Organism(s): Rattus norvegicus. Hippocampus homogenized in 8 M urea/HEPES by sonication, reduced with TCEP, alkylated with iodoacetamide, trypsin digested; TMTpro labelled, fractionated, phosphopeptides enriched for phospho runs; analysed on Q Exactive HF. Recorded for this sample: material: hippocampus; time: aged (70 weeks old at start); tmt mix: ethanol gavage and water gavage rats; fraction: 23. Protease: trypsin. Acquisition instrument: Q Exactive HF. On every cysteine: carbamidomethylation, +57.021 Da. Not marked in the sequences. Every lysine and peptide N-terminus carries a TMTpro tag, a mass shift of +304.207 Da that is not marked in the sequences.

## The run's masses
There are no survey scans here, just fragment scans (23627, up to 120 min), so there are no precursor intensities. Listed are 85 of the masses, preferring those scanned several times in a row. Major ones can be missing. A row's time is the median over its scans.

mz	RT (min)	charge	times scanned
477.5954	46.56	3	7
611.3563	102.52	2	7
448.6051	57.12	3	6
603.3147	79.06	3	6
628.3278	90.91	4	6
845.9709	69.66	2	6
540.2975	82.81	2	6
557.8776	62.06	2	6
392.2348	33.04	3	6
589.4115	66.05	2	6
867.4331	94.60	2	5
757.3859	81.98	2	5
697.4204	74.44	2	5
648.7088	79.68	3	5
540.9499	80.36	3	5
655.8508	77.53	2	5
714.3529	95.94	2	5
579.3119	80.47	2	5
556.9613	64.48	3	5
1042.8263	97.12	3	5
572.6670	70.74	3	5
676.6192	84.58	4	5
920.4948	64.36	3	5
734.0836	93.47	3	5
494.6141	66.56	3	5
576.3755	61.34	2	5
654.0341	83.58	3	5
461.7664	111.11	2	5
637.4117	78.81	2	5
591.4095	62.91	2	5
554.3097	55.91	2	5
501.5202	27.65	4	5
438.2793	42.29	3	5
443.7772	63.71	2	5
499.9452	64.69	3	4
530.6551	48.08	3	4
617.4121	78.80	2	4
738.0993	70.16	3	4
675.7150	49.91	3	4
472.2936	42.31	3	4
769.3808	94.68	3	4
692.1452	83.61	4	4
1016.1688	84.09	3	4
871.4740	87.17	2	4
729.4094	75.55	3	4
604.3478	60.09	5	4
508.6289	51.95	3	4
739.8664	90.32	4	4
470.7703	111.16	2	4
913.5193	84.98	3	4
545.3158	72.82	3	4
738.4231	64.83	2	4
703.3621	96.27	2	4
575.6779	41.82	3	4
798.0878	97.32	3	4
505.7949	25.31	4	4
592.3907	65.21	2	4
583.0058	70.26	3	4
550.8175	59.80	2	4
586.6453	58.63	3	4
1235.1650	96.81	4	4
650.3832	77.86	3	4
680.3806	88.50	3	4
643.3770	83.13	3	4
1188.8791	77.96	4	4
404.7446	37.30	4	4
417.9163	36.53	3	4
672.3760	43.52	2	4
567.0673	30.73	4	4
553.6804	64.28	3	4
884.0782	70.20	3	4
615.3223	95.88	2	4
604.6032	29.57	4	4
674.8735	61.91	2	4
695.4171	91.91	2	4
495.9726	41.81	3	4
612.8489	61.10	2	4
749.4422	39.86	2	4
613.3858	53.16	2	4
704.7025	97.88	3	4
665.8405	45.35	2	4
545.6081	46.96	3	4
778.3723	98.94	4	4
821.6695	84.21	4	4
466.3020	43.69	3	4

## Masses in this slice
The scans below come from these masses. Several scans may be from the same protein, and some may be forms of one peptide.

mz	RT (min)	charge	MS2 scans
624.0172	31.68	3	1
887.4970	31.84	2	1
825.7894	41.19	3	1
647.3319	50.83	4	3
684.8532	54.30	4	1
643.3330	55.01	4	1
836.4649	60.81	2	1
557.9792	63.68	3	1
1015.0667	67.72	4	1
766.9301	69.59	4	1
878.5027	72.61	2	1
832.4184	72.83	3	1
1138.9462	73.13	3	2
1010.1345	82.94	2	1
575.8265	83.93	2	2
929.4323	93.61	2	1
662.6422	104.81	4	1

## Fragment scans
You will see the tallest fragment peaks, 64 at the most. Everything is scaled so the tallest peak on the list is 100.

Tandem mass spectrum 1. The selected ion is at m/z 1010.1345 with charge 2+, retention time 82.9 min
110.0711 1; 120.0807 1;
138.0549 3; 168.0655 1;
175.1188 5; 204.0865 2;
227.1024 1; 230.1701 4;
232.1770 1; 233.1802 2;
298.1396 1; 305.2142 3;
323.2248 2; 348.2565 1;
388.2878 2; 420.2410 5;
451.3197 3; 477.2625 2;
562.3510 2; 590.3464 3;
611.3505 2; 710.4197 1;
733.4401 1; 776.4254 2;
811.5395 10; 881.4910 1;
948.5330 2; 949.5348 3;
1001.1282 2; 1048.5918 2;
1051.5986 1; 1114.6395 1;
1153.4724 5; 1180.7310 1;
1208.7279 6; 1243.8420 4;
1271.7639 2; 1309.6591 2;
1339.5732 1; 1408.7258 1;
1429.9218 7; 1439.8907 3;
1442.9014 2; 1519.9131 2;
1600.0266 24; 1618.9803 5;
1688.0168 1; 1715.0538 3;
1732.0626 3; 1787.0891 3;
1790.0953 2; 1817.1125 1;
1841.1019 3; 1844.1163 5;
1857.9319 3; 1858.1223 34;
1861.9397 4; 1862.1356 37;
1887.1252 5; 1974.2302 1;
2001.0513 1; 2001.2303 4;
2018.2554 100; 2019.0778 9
Assigned peaks: 175.1188 y1; 305.2142 whole tag; 420.2410 b1; 477.2625 b2; 562.3510 a3; 590.3464 b3; 776.4254 b4; 811.5395 y7; 1001.1282 parent-H2O 2+; 1180.7310 a5; 1208.7279 b5; 1243.8420 y8; 1429.9218 y9; 1519.9131 b8; 1600.0266 y11; 1618.9803 b9; 1732.0626 b10
Proposed peptide: DGIWKPTLVILR
P(correct): 99%
Next best: nothing close
From: Actin-related protein 2/3 complex subunit 1A (Arpc1a, Q99PD4)

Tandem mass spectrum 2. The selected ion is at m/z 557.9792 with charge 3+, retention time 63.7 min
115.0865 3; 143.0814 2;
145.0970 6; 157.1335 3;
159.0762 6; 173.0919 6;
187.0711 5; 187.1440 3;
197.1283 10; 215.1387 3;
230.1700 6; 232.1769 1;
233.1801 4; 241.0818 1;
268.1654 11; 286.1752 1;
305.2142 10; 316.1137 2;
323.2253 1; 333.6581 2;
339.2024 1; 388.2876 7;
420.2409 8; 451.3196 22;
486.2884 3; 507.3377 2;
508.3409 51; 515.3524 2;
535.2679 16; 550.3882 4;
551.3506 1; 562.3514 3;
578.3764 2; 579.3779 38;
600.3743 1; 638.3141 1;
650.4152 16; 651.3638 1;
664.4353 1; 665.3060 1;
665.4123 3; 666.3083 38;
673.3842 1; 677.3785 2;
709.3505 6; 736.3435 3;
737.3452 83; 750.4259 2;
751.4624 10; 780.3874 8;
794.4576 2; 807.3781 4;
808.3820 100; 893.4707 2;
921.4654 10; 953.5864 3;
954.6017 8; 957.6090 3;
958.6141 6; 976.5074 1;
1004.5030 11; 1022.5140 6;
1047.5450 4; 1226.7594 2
Assigned peaks: 115.0865 internal-AA-CO; 143.0814 internal-AA; 145.0970 internal-TA-CO; 173.0919 internal-TA; 187.1440 internal-LT-CO; 197.1283 internal-LT-H2O; 215.1387 internal-LT; 268.1654 internal-ALT-H2O; 286.1752 internal-ALT; 305.2142 whole tag; 420.2409 b1; 451.3196 y1; 508.3409 y2; 535.2679 b2; 562.3514 y3-NH3; 579.3779 y3; 638.3141 a3; 650.4152 y4; 666.3083 b3; 709.3505 a4; 737.3452 b4; 751.4624 y5; 780.3874 a5; 808.3820 b5; 893.4707 a6; 921.4654 b6; 1004.5030 b7-H2O; 1022.5140 b7
Proposed peptide: N(+0.98)DMAALTAAGK
P(correct): 99%
Next best: nothing close
From: ATP synthase F(1) complex subunit gamma, mitochondrial (Atp5f1c, P35435)

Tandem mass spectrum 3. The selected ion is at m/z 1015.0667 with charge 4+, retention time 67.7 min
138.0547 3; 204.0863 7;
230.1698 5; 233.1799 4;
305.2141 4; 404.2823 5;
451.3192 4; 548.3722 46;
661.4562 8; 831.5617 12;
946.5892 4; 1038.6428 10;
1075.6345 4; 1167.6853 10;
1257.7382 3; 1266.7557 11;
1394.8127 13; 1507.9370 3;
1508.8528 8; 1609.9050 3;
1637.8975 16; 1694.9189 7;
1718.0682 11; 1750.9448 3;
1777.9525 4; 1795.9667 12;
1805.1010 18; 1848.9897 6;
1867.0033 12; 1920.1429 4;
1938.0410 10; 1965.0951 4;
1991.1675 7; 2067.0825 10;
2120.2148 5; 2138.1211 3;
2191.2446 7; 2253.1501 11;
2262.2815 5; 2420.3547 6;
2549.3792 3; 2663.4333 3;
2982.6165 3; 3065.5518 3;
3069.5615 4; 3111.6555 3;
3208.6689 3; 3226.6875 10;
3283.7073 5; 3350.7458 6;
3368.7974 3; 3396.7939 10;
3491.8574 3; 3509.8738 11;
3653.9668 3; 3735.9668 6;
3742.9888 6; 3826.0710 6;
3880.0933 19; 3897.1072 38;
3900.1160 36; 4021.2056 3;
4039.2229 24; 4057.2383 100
Assigned peaks: 305.2141 whole tag; 404.2823 b1; 451.3192 y1; 548.3722 y2; 661.4562 y3; 831.5617 y5; 946.5892 y6; 1038.6428 b4; 1075.6345 y7; 1167.6853 b5; 1266.7557 b6; 1394.8127 b7; 1507.9370 y8; 1508.8528 b8; 1609.9050 a9; 1637.8975 b9; 1694.9189 b10; 1718.0682 y10; 1777.9525 b11-H2O; 1795.9667 b11; 1805.1010 y11; 1848.9897 b12-H2O; 1867.0033 b12; 1920.1429 y12; 1938.0410 b13; 1991.1675 y13; 2067.0825 b14; 2120.2148 y14; 2138.1211 b15; 2191.2446 y15; 2253.1501 b16; 2262.2815 y16; 2420.3547 y18; 2549.3792 y19; 2663.4333 y20; 2982.6165 b20; 3111.6555 b21; 3208.6689 b22-H2O; 3226.6875 b22; 3283.7073 b23; 3368.7974 a24; 3396.7939 b24; 3491.8574 b25-H2O; 3509.8738 b25; 3653.9668 y26; 4057.2383 parent
Proposed peptide: VSKDEVQNEGTAAEADSPLKEDGLLPK
P(correct): 99%
Next best: nothing close
From: Cell cycle and apoptosis regulator 2 (Ccar2, F1LM55)

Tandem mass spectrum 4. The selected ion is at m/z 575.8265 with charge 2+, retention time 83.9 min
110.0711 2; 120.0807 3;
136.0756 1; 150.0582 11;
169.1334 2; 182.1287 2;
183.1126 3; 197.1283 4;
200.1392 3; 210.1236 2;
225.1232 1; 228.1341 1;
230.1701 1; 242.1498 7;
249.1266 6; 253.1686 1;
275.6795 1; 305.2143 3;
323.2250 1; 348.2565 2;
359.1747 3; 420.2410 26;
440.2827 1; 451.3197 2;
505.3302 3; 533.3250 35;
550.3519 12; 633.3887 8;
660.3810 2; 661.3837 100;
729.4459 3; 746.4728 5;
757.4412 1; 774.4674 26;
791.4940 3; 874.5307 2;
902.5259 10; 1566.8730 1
Assigned peaks: 150.0582 y1; 200.1392 internal-QV-CO; 228.1341 internal-QV; 242.1498 internal-IQ; 249.1266 y2; 305.2143 whole tag; 359.1747 y3-H2O; 420.2410 b1; 505.3302 a2; 533.3250 b2; 633.3887 a3; 661.3837 b3; 746.4728 a4; 757.4412 b4-NH3; 774.4674 b4; 874.5307 a5; 902.5259 b5
Proposed peptide: DIQIQVM
P(correct): 99%
Next best: nothing close
From: Adenylyl cyclase-associated protein 2 (Cap2, P52481)

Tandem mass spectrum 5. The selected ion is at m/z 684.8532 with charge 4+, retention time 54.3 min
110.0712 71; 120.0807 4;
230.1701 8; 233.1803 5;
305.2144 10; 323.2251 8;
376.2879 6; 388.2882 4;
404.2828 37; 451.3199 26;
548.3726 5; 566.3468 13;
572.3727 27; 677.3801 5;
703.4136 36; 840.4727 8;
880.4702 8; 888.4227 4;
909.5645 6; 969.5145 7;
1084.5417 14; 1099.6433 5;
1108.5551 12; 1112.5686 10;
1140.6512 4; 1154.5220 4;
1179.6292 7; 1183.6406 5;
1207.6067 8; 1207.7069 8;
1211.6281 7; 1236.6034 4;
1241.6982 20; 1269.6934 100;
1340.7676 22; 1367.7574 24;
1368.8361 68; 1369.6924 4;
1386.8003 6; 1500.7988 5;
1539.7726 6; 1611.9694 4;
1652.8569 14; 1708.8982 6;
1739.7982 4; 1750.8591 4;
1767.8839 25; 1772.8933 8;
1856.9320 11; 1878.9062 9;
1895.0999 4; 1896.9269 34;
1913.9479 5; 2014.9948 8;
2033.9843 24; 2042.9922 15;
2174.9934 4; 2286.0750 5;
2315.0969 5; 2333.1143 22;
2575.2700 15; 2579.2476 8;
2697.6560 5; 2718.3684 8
Assigned peaks: 110.0712 Imm-H; 120.0807 Imm-F; 305.2144 whole tag; 376.2879 a1; 404.2828 b1; 451.3199 y1; 566.3468 y2; 572.3727 b3; 677.3801 y3-NH3; 703.4136 b4; 840.4727 b5; 880.4702 y5; 969.5145 b6; 1084.5417 b7; 1236.6034 y9; 1500.7988 b10; 1539.7726 y11; 1652.8569 y12; 1750.8591 y13-NH3; 1767.8839 y13; 1856.9320 b14; 1878.9062 y14-H2O; 1896.9269 y14; 1913.9479 b15; 2014.9948 a16; 2033.9843 y15; 2042.9922 b16; 2286.0750 b18; 2315.0969 y18-H2O; 2333.1143 y18
Proposed peptide: VPAMHEDLFRPSGN(+0.98)GEQDK
P(correct): 95%
Next best: nothing close
From: Evolutionarily conserved signaling intermediate in Toll pathway, mitochondrial (Ecsit, Q5XIC2)

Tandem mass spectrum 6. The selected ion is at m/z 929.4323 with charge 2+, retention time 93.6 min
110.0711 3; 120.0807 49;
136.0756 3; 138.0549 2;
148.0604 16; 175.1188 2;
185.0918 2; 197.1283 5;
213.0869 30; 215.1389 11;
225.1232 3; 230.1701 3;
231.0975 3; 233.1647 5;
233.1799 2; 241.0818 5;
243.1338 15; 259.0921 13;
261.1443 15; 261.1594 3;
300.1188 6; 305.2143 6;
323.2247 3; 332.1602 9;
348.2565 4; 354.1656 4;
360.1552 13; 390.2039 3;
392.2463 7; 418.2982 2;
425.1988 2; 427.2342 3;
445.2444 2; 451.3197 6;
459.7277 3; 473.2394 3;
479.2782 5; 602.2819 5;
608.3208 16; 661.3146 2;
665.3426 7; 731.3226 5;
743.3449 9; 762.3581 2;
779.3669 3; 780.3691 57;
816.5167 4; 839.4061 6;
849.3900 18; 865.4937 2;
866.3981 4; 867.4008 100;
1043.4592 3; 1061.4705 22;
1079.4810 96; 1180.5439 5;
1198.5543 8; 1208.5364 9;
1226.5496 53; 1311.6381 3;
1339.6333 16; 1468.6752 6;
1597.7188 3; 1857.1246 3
Assigned peaks: 120.0807 Imm-F; 148.0604 y1; 185.0918 internal-SP; 213.0869 internal-PD; 231.0975 internal-EE-CO; 233.1647 internal-FL-CO; 241.0818 internal-EE-H2O; 243.1338 y2-H2O; 259.0921 internal-EE; 261.1443 y2; 261.1594 internal-FL; 300.1188 internal-DSP; 305.2143 whole tag; 360.1552 internal-PDF; 390.2039 internal-FLE; 392.2463 b1; 473.2394 internal-PDFL; 479.2782 b2; 602.2819 internal-PDFLE; 608.3208 b3; 665.3426 b4; 731.3226 internal-PDFLEE; 762.3581 b5-H2O; 780.3691 b5; 839.4061 a6; 849.3900 b6-H2O; 867.4008 b6; 1061.4705 b8-H2O; 1079.4810 b8; 1198.5543 a9; 1208.5364 b9-H2O; 1226.5496 b9; 1311.6381 a10; 1339.6333 b10; 1468.6752 b11; 1597.7188 b12
Proposed peptide: SSEGDSPDFLEELE
P(correct): 99%
Next best: nothing close
From: VIP peptides (Vip, P01283)

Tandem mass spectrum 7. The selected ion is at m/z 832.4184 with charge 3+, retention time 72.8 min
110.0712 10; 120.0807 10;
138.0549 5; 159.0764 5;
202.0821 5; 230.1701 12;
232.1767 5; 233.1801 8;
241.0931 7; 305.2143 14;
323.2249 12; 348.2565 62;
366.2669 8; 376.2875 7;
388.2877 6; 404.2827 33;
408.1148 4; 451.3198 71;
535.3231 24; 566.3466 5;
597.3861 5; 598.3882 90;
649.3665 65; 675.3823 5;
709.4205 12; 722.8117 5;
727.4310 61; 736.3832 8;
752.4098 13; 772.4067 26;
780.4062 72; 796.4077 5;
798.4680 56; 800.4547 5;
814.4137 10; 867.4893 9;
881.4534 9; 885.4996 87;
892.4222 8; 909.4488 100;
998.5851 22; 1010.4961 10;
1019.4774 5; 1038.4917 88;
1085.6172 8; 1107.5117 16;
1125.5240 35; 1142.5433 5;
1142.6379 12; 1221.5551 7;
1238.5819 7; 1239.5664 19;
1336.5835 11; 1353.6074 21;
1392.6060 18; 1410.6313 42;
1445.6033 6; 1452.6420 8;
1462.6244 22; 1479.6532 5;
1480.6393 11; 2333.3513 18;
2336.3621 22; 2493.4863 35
Assigned peaks: 120.0807 Imm-F; 159.0764 internal-SA; 202.0821 internal-SN; 305.2143 whole tag; 376.2875 a1; 404.2827 b1; 451.3198 y1; 535.3231 b2; 598.3882 y2; 649.3665 b3; 709.4205 y3-H2O; 727.4310 y3; 752.4098 a4; 780.4062 b4; 798.4680 y4; 867.4893 y5-H2O; 881.4534 a5; 885.4996 y5; 892.4222 b5-NH3; 909.4488 b5; 998.5851 y6; 1010.4961 a6; 1038.4917 b6; 1085.6172 y7; 1107.5117 b7-H2O; 1125.5240 b7; 1142.6379 y8; 1221.5551 b8-H2O; 1239.5664 b8; 1336.5835 b9-NH3; 1353.6074 b9; 1410.6313 b10; 1479.6532 b11-H2O; 1480.6393 b11-NH3
Proposed peptide: VMNMEESNNGSLSAEFK
P(correct): 99%
Next best: nothing close
From: Signal transducer and activator of transcription 3 (Stat3, P52631)

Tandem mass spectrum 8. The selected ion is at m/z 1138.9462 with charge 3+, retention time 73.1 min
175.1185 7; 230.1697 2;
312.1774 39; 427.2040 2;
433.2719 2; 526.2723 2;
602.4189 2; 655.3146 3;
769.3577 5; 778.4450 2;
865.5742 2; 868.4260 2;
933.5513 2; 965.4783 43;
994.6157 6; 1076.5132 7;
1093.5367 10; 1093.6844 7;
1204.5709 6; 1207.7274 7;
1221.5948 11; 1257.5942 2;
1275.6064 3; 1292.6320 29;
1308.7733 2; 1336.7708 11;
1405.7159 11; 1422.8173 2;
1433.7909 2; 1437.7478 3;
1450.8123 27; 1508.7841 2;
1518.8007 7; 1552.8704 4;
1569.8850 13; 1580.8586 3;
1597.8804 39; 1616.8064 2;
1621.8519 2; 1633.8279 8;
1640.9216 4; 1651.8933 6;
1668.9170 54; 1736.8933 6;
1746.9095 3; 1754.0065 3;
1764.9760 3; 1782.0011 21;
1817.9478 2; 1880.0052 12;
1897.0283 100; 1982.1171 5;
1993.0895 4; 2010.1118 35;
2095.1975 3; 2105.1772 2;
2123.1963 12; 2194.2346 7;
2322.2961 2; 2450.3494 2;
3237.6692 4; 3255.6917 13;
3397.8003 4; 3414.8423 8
Assigned peaks: 175.1185 y1; 312.1774 y2; 427.2040 y3; 433.2719 b1; 526.2723 y4; 655.3146 y5; 769.3577 y6; 865.5742 b2; 868.4260 y7; 965.4783 y8; 994.6157 b3; 1076.5132 y9-NH3; 1093.5367 y9; 1093.6844 b4; 1204.5709 y10-NH3; 1207.7274 b5; 1221.5948 y10; 1275.6064 y11-NH3; 1292.6320 y11; 1308.7733 a6; 1336.7708 b6; 1405.7159 y12; 1422.8173 a7; 1433.7909 b7-NH3; 1450.8123 b7; 1518.8007 y13; 1569.8850 a8; 1580.8586 b8-NH3; 1597.8804 b8; 1616.8064 y14-NH3; 1633.8279 y14; 1640.9216 a9; 1651.8933 b9-NH3; 1668.9170 b9; 1746.9095 y15; 1754.0065 a10; 1764.9760 b10-NH3; 1782.0011 b10; 1817.9478 y16; 1880.0052 b11-NH3; 1897.0283 b11; 1982.1171 a12; 1993.0895 b12-NH3; 2010.1118 b12; 2095.1975 a13; 2105.1772 b13-H2O; 2123.1963 b13; 2194.2346 b14; 2322.2961 b15; 2450.3494 b16
Proposed peptide: QKEVNENFAIDLIAQQPVNEVDHR
P(correct): 99%
Next best: nothing close
From: NADH dehydrogenase [ubiquinone] iron-sulfur protein 6, mitochondrial (Ndufs6, D3ZCZ9)

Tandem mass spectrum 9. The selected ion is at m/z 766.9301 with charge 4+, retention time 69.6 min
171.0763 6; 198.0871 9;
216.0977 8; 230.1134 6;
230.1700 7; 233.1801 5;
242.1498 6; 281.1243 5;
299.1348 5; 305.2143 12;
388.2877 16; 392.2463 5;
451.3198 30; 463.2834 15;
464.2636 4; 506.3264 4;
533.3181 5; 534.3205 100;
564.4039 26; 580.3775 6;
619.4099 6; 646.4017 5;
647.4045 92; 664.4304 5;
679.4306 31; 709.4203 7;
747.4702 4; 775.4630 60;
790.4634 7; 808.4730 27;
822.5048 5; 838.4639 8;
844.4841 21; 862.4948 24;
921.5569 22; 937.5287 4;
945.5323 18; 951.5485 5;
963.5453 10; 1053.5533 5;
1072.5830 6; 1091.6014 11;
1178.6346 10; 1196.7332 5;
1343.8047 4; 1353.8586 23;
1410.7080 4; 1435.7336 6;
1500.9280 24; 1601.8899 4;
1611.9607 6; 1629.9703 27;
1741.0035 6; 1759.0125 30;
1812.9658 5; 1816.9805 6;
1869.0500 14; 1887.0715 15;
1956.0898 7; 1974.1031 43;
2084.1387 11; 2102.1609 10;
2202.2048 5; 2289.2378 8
Assigned peaks: 198.0871 internal-QS-H2O; 216.0977 internal-QS; 230.1134 internal-TQ; 242.1498 internal-LQ; 305.2143 whole tag; 392.2463 b1; 451.3198 y1; 463.2834 b2; 506.3264 a3; 534.3205 b3; 564.4039 y2; 580.3775 internal-FK; 619.4099 a4; 647.4045 b4; 679.4306 y3; 709.4203 internal-EFK; 747.4702 a5; 775.4630 b5; 790.4634 y4-H2O; 808.4730 y4; 822.5048 internal-EFKL; 838.4639 internal-EEFK; 844.4841 b6-H2O; 862.4948 b6; 921.5569 y5; 945.5323 b7-H2O; 963.5453 b7; 1072.5830 b14 2+; 1091.6014 b8; 1178.6346 b9; 1353.8586 y6; 1435.7336 b11; 1500.9280 y7; 1611.9607 y8-H2O; 1629.9703 y8; 1741.0035 y9-H2O; 1759.0125 y9; 1869.0500 y10-H2O; 1887.0715 y10; 1956.0898 y11-H2O; 1974.1031 y11; 2084.1387 y12-H2O; 2102.1609 y12
Proposed peptide: SAALQSTQSQEEFKLEDLK
P(correct): 99%
Next best: nothing close
From: Axin interactor, dorsalization-associated protein (Aida, B1WBV1)

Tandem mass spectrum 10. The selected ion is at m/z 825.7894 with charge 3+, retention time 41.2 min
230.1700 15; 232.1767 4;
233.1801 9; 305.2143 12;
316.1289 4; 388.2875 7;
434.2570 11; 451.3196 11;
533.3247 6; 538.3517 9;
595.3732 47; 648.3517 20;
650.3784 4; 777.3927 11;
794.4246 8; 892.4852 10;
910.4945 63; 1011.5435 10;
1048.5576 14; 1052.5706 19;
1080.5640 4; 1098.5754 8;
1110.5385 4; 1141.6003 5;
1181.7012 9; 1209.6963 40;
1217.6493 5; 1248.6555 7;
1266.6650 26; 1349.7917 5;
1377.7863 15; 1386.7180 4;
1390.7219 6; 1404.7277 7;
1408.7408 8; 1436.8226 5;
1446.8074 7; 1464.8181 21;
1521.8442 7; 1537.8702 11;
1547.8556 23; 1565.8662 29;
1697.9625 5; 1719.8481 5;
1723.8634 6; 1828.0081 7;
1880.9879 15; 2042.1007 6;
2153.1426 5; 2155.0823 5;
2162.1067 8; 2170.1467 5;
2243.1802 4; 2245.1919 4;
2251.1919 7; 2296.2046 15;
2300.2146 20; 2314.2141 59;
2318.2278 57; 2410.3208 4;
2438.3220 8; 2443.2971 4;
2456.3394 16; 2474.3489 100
Assigned peaks: 305.2143 whole tag; 316.1289 internal-PW(+31.99); 434.2570 b1; 451.3196 y1; 533.3247 b2; 538.3517 y2; 595.3732 y3; 648.3517 b3; 777.3927 b4; 892.4852 y5-H2O; 910.4945 y5; 1011.5435 y6; 1080.5640 y7-H2O; 1098.5754 y7; 1181.7012 a5; 1209.6963 b5; 1248.6555 y9-H2O; 1266.6650 y9; 1349.7917 a7; 1377.7863 b7; 1436.8226 a8; 1446.8074 b8-H2O; 1464.8181 b8; 1537.8702 a9; 1547.8556 b9-H2O; 1565.8662 b9; 1828.0081 y11; 1880.9879 b11; 2042.1007 y13
Proposed peptide: EVDEKPASTPW(+31.99)GSK
P(correct): 90%
Next best: nothing close
From: Actin-related protein 2/3 complex subunit 1A (Arpc1a, Q99PD4)

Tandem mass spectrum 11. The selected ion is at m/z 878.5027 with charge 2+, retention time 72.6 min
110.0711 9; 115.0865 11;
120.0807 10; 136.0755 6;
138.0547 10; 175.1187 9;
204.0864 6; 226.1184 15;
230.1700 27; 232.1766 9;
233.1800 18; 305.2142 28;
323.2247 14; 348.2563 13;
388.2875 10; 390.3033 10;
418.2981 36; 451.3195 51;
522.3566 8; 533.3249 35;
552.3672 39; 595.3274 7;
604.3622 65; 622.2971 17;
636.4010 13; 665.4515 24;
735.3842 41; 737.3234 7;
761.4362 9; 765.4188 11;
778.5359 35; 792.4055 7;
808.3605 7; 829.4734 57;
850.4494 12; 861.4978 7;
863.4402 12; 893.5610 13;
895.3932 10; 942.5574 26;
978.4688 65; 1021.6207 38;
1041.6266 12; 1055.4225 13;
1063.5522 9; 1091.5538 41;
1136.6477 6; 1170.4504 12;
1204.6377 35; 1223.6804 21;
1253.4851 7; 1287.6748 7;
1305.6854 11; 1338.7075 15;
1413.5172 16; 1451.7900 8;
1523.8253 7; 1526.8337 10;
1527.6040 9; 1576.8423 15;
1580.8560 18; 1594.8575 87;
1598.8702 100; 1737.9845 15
Assigned peaks: 305.2142 whole tag; 390.3033 a1; 418.2981 b1; 451.3195 y1; 533.3249 b2; 552.3672 y2; 665.4515 y3; 735.3842 b4; 778.5359 y4; 792.4055 b5; 863.4402 b6; 893.5610 y5; 978.4688 b7; 1021.6207 y7; 1063.5522 a8; 1091.5538 b8; 1136.6477 y8; 1204.6377 b9; 1223.6804 y9; 1287.6748 b10-H2O; 1305.6854 b10; 1338.7075 y10
Proposed peptide: LDSDGADLLTK
P(correct): 99%
Next best: nothing close
From: ubiquitinyl hydrolase 1 (Usp11, A0A8L2QN44)

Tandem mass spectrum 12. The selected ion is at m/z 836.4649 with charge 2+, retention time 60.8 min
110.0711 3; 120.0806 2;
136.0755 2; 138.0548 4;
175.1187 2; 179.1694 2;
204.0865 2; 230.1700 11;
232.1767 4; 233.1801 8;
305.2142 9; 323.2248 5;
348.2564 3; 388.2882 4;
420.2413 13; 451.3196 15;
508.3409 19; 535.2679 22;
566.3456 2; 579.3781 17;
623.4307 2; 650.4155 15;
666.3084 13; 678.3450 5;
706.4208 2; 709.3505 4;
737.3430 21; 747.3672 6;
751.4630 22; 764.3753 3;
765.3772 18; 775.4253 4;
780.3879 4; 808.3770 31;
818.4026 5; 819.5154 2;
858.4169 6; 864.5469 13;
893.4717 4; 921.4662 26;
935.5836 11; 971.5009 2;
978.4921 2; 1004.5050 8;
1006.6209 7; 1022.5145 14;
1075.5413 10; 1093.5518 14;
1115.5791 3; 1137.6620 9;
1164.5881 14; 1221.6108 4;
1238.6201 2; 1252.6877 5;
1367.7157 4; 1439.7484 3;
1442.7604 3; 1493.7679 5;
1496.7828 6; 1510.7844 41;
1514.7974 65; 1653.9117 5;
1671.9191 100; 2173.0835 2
The same neutral mass as scan 2, at another charge, but 3 min earlier. Shared peaks include that scan's b5, b6, b7, y1, y2, y3, y4 and y5.
Assigned peaks: 305.2142 whole tag; 420.2413 b1; 451.3196 y1; 508.3409 y2; 535.2679 b2; 579.3781 y3; 650.4155 y4; 666.3084 b3; 709.3505 a4; 737.3430 b4; 751.4630 y5; 780.3879 a5; 808.3770 b5; 864.5469 y6; 893.4717 a6; 921.4662 b6; 935.5836 y7; 1004.5050 b7-H2O; 1006.6209 y8; 1022.5145 b7; 1075.5413 b8-H2O; 1093.5518 b8; 1137.6620 y9; 1164.5881 b9; 1221.6108 b10; 1252.6877 y10; 1671.9191 parent
Proposed peptide: N(+0.98)DMAALTAAGK
P(correct): 99%
Next best: nothing close
From: ATP synthase F(1) complex subunit gamma, mitochondrial (Atp5f1c, P35435)

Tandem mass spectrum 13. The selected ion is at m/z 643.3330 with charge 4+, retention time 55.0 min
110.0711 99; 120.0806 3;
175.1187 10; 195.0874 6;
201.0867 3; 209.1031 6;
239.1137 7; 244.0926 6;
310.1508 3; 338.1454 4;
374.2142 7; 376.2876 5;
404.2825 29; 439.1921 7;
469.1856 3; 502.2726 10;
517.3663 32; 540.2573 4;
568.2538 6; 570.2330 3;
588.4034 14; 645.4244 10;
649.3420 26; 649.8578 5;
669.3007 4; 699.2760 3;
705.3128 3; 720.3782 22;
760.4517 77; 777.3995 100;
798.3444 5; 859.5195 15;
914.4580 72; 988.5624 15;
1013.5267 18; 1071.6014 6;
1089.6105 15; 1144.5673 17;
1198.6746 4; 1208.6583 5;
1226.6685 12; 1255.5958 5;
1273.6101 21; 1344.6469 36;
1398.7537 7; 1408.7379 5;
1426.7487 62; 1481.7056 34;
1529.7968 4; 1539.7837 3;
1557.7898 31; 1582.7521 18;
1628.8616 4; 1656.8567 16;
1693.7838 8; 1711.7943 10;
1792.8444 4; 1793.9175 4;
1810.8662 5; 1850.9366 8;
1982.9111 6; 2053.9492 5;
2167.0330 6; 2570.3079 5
Assigned peaks: 110.0711 Imm-H; 120.0806 Imm-F; 175.1187 y1; 195.0874 internal-HG; 201.0867 internal-AE; 209.1031 internal-HA; 239.1137 internal-TH; 244.0926 internal-AGD; 310.1508 internal-THA; 338.1454 internal-HAE; 374.2142 y3; 376.2876 a1; 404.2825 b1; 439.1921 internal-ETHA; 469.1856 internal-HAEM; 502.2726 y4; 517.3663 b2; 588.4034 b3; 645.4244 b4; 649.3420 y5; 720.3782 y6; 760.4517 b5; 777.3995 y7; 859.5195 b6; 914.4580 y8; 988.5624 b7; 1013.5267 y9; 1071.6014 b8-H2O; 1089.6105 b8; 1144.5673 y10; 1198.6746 a9; 1208.6583 b9-H2O; 1226.6685 b9; 1255.5958 y11-H2O; 1273.6101 y11; 1344.6469 y12; 1398.7537 a11; 1408.7379 b11-H2O; 1426.7487 b11; 1481.7056 y13; 1529.7968 a12; 1539.7837 b12-H2O; 1557.7898 b12; 1582.7521 y14; 1628.8616 a13; 1656.8567 b13; 1693.7838 y15-H2O; 1711.7943 y15; 1792.8444 y16-H2O; 1793.9175 b14; 1810.8662 y16; 1850.9366 b15; 1982.9111 y18; 2053.9492 y19; 2167.0330 y20; 2570.3079 parent
Proposed peptide: VLAGDVETHAEMVHGAFQAQR
P(correct): 99%
Next best: nothing close
From: Adenylyl cyclase-associated protein 2 (Cap2, P52481)

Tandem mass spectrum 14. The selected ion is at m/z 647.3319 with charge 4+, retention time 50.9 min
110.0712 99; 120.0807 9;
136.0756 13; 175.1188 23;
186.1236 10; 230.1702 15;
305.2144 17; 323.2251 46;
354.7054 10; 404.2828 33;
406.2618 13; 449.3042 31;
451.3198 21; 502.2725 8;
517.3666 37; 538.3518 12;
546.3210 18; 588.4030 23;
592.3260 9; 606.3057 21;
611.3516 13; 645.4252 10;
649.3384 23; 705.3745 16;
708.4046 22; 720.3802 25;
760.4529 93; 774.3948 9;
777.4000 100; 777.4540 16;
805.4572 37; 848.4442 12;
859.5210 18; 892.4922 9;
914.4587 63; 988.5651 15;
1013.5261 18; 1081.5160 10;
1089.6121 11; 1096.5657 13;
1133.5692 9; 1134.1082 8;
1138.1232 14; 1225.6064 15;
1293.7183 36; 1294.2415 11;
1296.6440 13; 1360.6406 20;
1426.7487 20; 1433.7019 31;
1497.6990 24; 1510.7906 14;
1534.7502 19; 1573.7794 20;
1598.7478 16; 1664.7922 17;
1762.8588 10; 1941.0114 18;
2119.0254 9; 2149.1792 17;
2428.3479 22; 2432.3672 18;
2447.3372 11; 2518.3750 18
Against scan 13, this peptide measures about 16.00 Da heavier. Shared peaks include that scan's b11, y1, y4, y5, y6, y7, y8 and y9. Shifted by that mass: that scan's b12 to 1573.7794, y12 to 1360.6406, y13 to 1497.6990, y14 to 1598.7478.
Assigned peaks: 110.0712 Imm-H; 120.0807 Imm-F; 175.1188 y1; 305.2144 whole tag; 404.2828 b1; 502.2725 y4; 517.3666 b2; 588.4030 b3; 645.4252 b4; 649.3384 y5; 720.3802 y6; 760.4529 b5; 777.4000 y7; 859.5210 b6; 914.4587 y8; 988.5651 b7; 1013.5261 y9; 1089.6121 b8; 1096.5657 y10-CH4SO; 1133.5692 b19-H2O 2+; 1225.6064 y11-CH4SO; 1296.6440 y12-CH4SO; 1360.6406 y12; 1426.7487 b11; 1433.7019 y13-CH4SO; 1497.6990 y13; 1534.7502 y14-CH4SO; 1573.7794 b12; 1598.7478 y14; 1762.8588 y16-CH4SO; 2119.0254 y20-CH4SO
Proposed peptide: VLAGDVETHAEM(+15.99)VHGAFQAQR
P(correct): 99%
Next best: nothing close
From: Adenylyl cyclase-associated protein 2 (Cap2, P52481)

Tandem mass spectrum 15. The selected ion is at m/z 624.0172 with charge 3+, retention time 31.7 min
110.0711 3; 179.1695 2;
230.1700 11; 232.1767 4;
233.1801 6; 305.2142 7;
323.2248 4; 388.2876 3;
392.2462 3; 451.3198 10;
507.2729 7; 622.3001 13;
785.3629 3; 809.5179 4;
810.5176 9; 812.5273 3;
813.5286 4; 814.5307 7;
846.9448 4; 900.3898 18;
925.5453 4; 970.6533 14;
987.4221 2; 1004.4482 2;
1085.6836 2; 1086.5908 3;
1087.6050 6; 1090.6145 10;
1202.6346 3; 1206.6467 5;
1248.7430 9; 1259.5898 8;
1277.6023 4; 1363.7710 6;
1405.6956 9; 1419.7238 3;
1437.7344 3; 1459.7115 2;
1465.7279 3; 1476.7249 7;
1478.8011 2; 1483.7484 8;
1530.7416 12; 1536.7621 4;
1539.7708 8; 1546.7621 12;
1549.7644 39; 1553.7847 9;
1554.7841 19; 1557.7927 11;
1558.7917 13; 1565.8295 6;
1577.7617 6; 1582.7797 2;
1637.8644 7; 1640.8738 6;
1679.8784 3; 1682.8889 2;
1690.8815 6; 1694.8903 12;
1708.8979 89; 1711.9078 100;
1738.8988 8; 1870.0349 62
Assigned peaks: 305.2142 whole tag; 392.2462 b1; 451.3198 y1; 507.2729 b2; 622.3001 b3; 785.3629 b4; 900.3898 b5; 970.6533 y3; 987.4221 b6; 1085.6836 y4; 1248.7430 y5; 1363.7710 y6; 1419.7238 b7; 1478.8011 y7; 1870.0349 parent
Proposed peptide: SDDYDSKK
P(correct): 90%
Next best: nothing close
From: Cell cycle and apoptosis regulator 2 (Ccar2, F1LM55)

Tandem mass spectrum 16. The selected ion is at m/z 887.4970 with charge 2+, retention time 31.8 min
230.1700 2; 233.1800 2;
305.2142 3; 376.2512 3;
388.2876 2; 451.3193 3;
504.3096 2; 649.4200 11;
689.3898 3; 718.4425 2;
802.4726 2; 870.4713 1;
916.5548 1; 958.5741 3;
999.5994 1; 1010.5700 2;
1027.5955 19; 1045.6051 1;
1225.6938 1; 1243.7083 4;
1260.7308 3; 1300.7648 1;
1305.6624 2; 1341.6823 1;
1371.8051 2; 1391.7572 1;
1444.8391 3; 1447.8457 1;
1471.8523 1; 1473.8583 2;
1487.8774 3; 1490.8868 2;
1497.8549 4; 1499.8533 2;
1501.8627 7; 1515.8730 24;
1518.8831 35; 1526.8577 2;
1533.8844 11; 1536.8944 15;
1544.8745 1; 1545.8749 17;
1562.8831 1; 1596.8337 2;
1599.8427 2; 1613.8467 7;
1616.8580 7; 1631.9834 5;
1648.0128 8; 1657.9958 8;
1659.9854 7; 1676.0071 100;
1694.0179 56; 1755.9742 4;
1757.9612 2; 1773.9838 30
Assigned peaks: 305.2142 whole tag; 376.2512 b1; 451.3193 y1; 504.3096 b2; 649.4200 y3; 689.3898 b4; 718.4425 y4-H3PO4; 802.4726 b5; 958.5741 b6; 1027.5955 b7-H3PO4; 1225.6938 b9-H3PO4; 1300.7648 y9-H3PO4; 1305.6624 b9-H2O; 1773.9838 parent
Proposed peptide: AQGQIRS(+79.97)PTK
P(correct): 90%
Next best: nothing close
From: Adenylyl cyclase-associated protein 2 (Cap2, P52481)

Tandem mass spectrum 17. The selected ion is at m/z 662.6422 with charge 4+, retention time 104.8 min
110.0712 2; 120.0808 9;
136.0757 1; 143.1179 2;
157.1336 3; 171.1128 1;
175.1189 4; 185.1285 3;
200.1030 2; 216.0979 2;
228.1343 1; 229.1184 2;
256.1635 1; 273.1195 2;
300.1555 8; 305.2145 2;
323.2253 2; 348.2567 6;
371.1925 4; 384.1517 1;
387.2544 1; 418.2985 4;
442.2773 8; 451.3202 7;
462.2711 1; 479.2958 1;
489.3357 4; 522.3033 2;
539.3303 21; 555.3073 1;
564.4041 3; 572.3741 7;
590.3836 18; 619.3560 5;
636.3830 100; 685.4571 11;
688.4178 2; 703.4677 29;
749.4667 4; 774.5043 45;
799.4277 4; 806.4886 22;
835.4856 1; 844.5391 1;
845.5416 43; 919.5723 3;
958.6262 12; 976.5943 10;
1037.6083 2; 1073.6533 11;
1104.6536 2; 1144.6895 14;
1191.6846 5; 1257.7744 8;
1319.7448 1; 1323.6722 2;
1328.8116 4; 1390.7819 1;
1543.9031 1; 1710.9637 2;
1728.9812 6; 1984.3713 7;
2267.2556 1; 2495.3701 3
Assigned peaks: 143.1179 internal-GL-CO; 157.1336 internal-LA-CO; 171.1128 internal-GL; 175.1189 y1; 185.1285 internal-LA; 200.1030 internal-AQ; 216.0979 internal-QS; 228.1343 internal-GLG; 229.1184 internal-LD; 256.1635 internal-LAA; 273.1195 internal-SQG; 300.1555 internal-ALD; 305.2145 whole tag; 371.1925 internal-AALD; 418.2985 b1; 442.2773 y4; 462.2711 internal-PPPAV; 489.3357 b2; 522.3033 y5-NH3; 539.3303 y5; 572.3741 b3-H2O; 590.3836 b3; 619.3560 y6-NH3; 636.3830 y6; 685.4571 b4-H2O; 703.4677 b4; 749.4667 y7; 774.5043 b5; 806.4886 y8; 845.5416 b6; 919.5723 y9; 958.6262 b7; 976.5943 y10; 1073.6533 b8; 1104.6536 y11; 1144.6895 b9; 1191.6846 y12; 1257.7744 b10; 1319.7448 y13; 1328.8116 b11; 1390.7819 y14; 1543.9031 b13; 1710.9637 b15-H2O; 1728.9812 b15
Proposed peptide: LATLAALDALAQSQGLGLPPPAVR
P(correct): 99%
Next best: nothing close
From: Cullin-associated NEDD8-dissociated protein 2 (Cand2, Q9R0L4)

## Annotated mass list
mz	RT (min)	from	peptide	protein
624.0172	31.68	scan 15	SDDYDSKK	Ccar2
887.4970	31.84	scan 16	AQGQIRS(+79.97)PTK	Cap2
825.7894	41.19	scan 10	EVDEKPASTPW(+31.99)GSK	Arpc1a
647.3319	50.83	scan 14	VLAGDVETHAEM(+15.99)VHGAFQAQR	Cap2
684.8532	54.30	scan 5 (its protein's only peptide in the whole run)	VPAMHEDLFRPSGN(+0.98)GEQDK	Ecsit (rests on one peptide)
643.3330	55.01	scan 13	VLAGDVETHAEMVHGAFQAQR	Cap2
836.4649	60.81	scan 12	N(+0.98)DMAALTAAGK	Atp5f1c
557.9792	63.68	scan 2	N(+0.98)DMAALTAAGK	Atp5f1c
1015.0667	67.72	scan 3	VSKDEVQNEGTAAEADSPLKEDGLLPK	Ccar2
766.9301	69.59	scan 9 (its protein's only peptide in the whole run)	SAALQSTQSQEEFKLEDLK	Aida (rests on one peptide)
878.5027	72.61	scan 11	LDSDGADLLTK	Usp11
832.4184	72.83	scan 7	VMNMEESNNGSLSAEFK	Stat3
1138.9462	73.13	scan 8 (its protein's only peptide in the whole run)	QKEVNENFAIDLIAQQPVNEVDHR	Ndufs6 (rests on one peptide)
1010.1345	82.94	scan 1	DGIWKPTLVILR	Arpc1a
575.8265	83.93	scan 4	DIQIQVM	Cap2
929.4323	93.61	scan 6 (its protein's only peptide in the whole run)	SSEGDSPDFLEELE	Vip (rests on one peptide)
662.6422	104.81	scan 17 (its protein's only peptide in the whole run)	LATLAALDALAQSQGLGLPPPAVR	Cand2 (rests on one peptide)

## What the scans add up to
- Scans 1 and 10: 2 peptides of Actin-related protein 2/3 complex subunit 1A (Arpc1a, Q99PD4). These scans cover residues 83-94 and 175-188 of its 370 residues.
- Scans 3 and 15: 2 peptides of Cell cycle and apoptosis regulator 2 (Ccar2, F1LM55). These scans cover residues 195-202 and 596-622 of its 922 residues.
- Scans 4, 13, 14 and 16: 3 peptides of Adenylyl cyclase-associated protein 2 (Cap2, P52481). These scans cover residues 67-87, 295-304 and 399-405 of its 477 residues.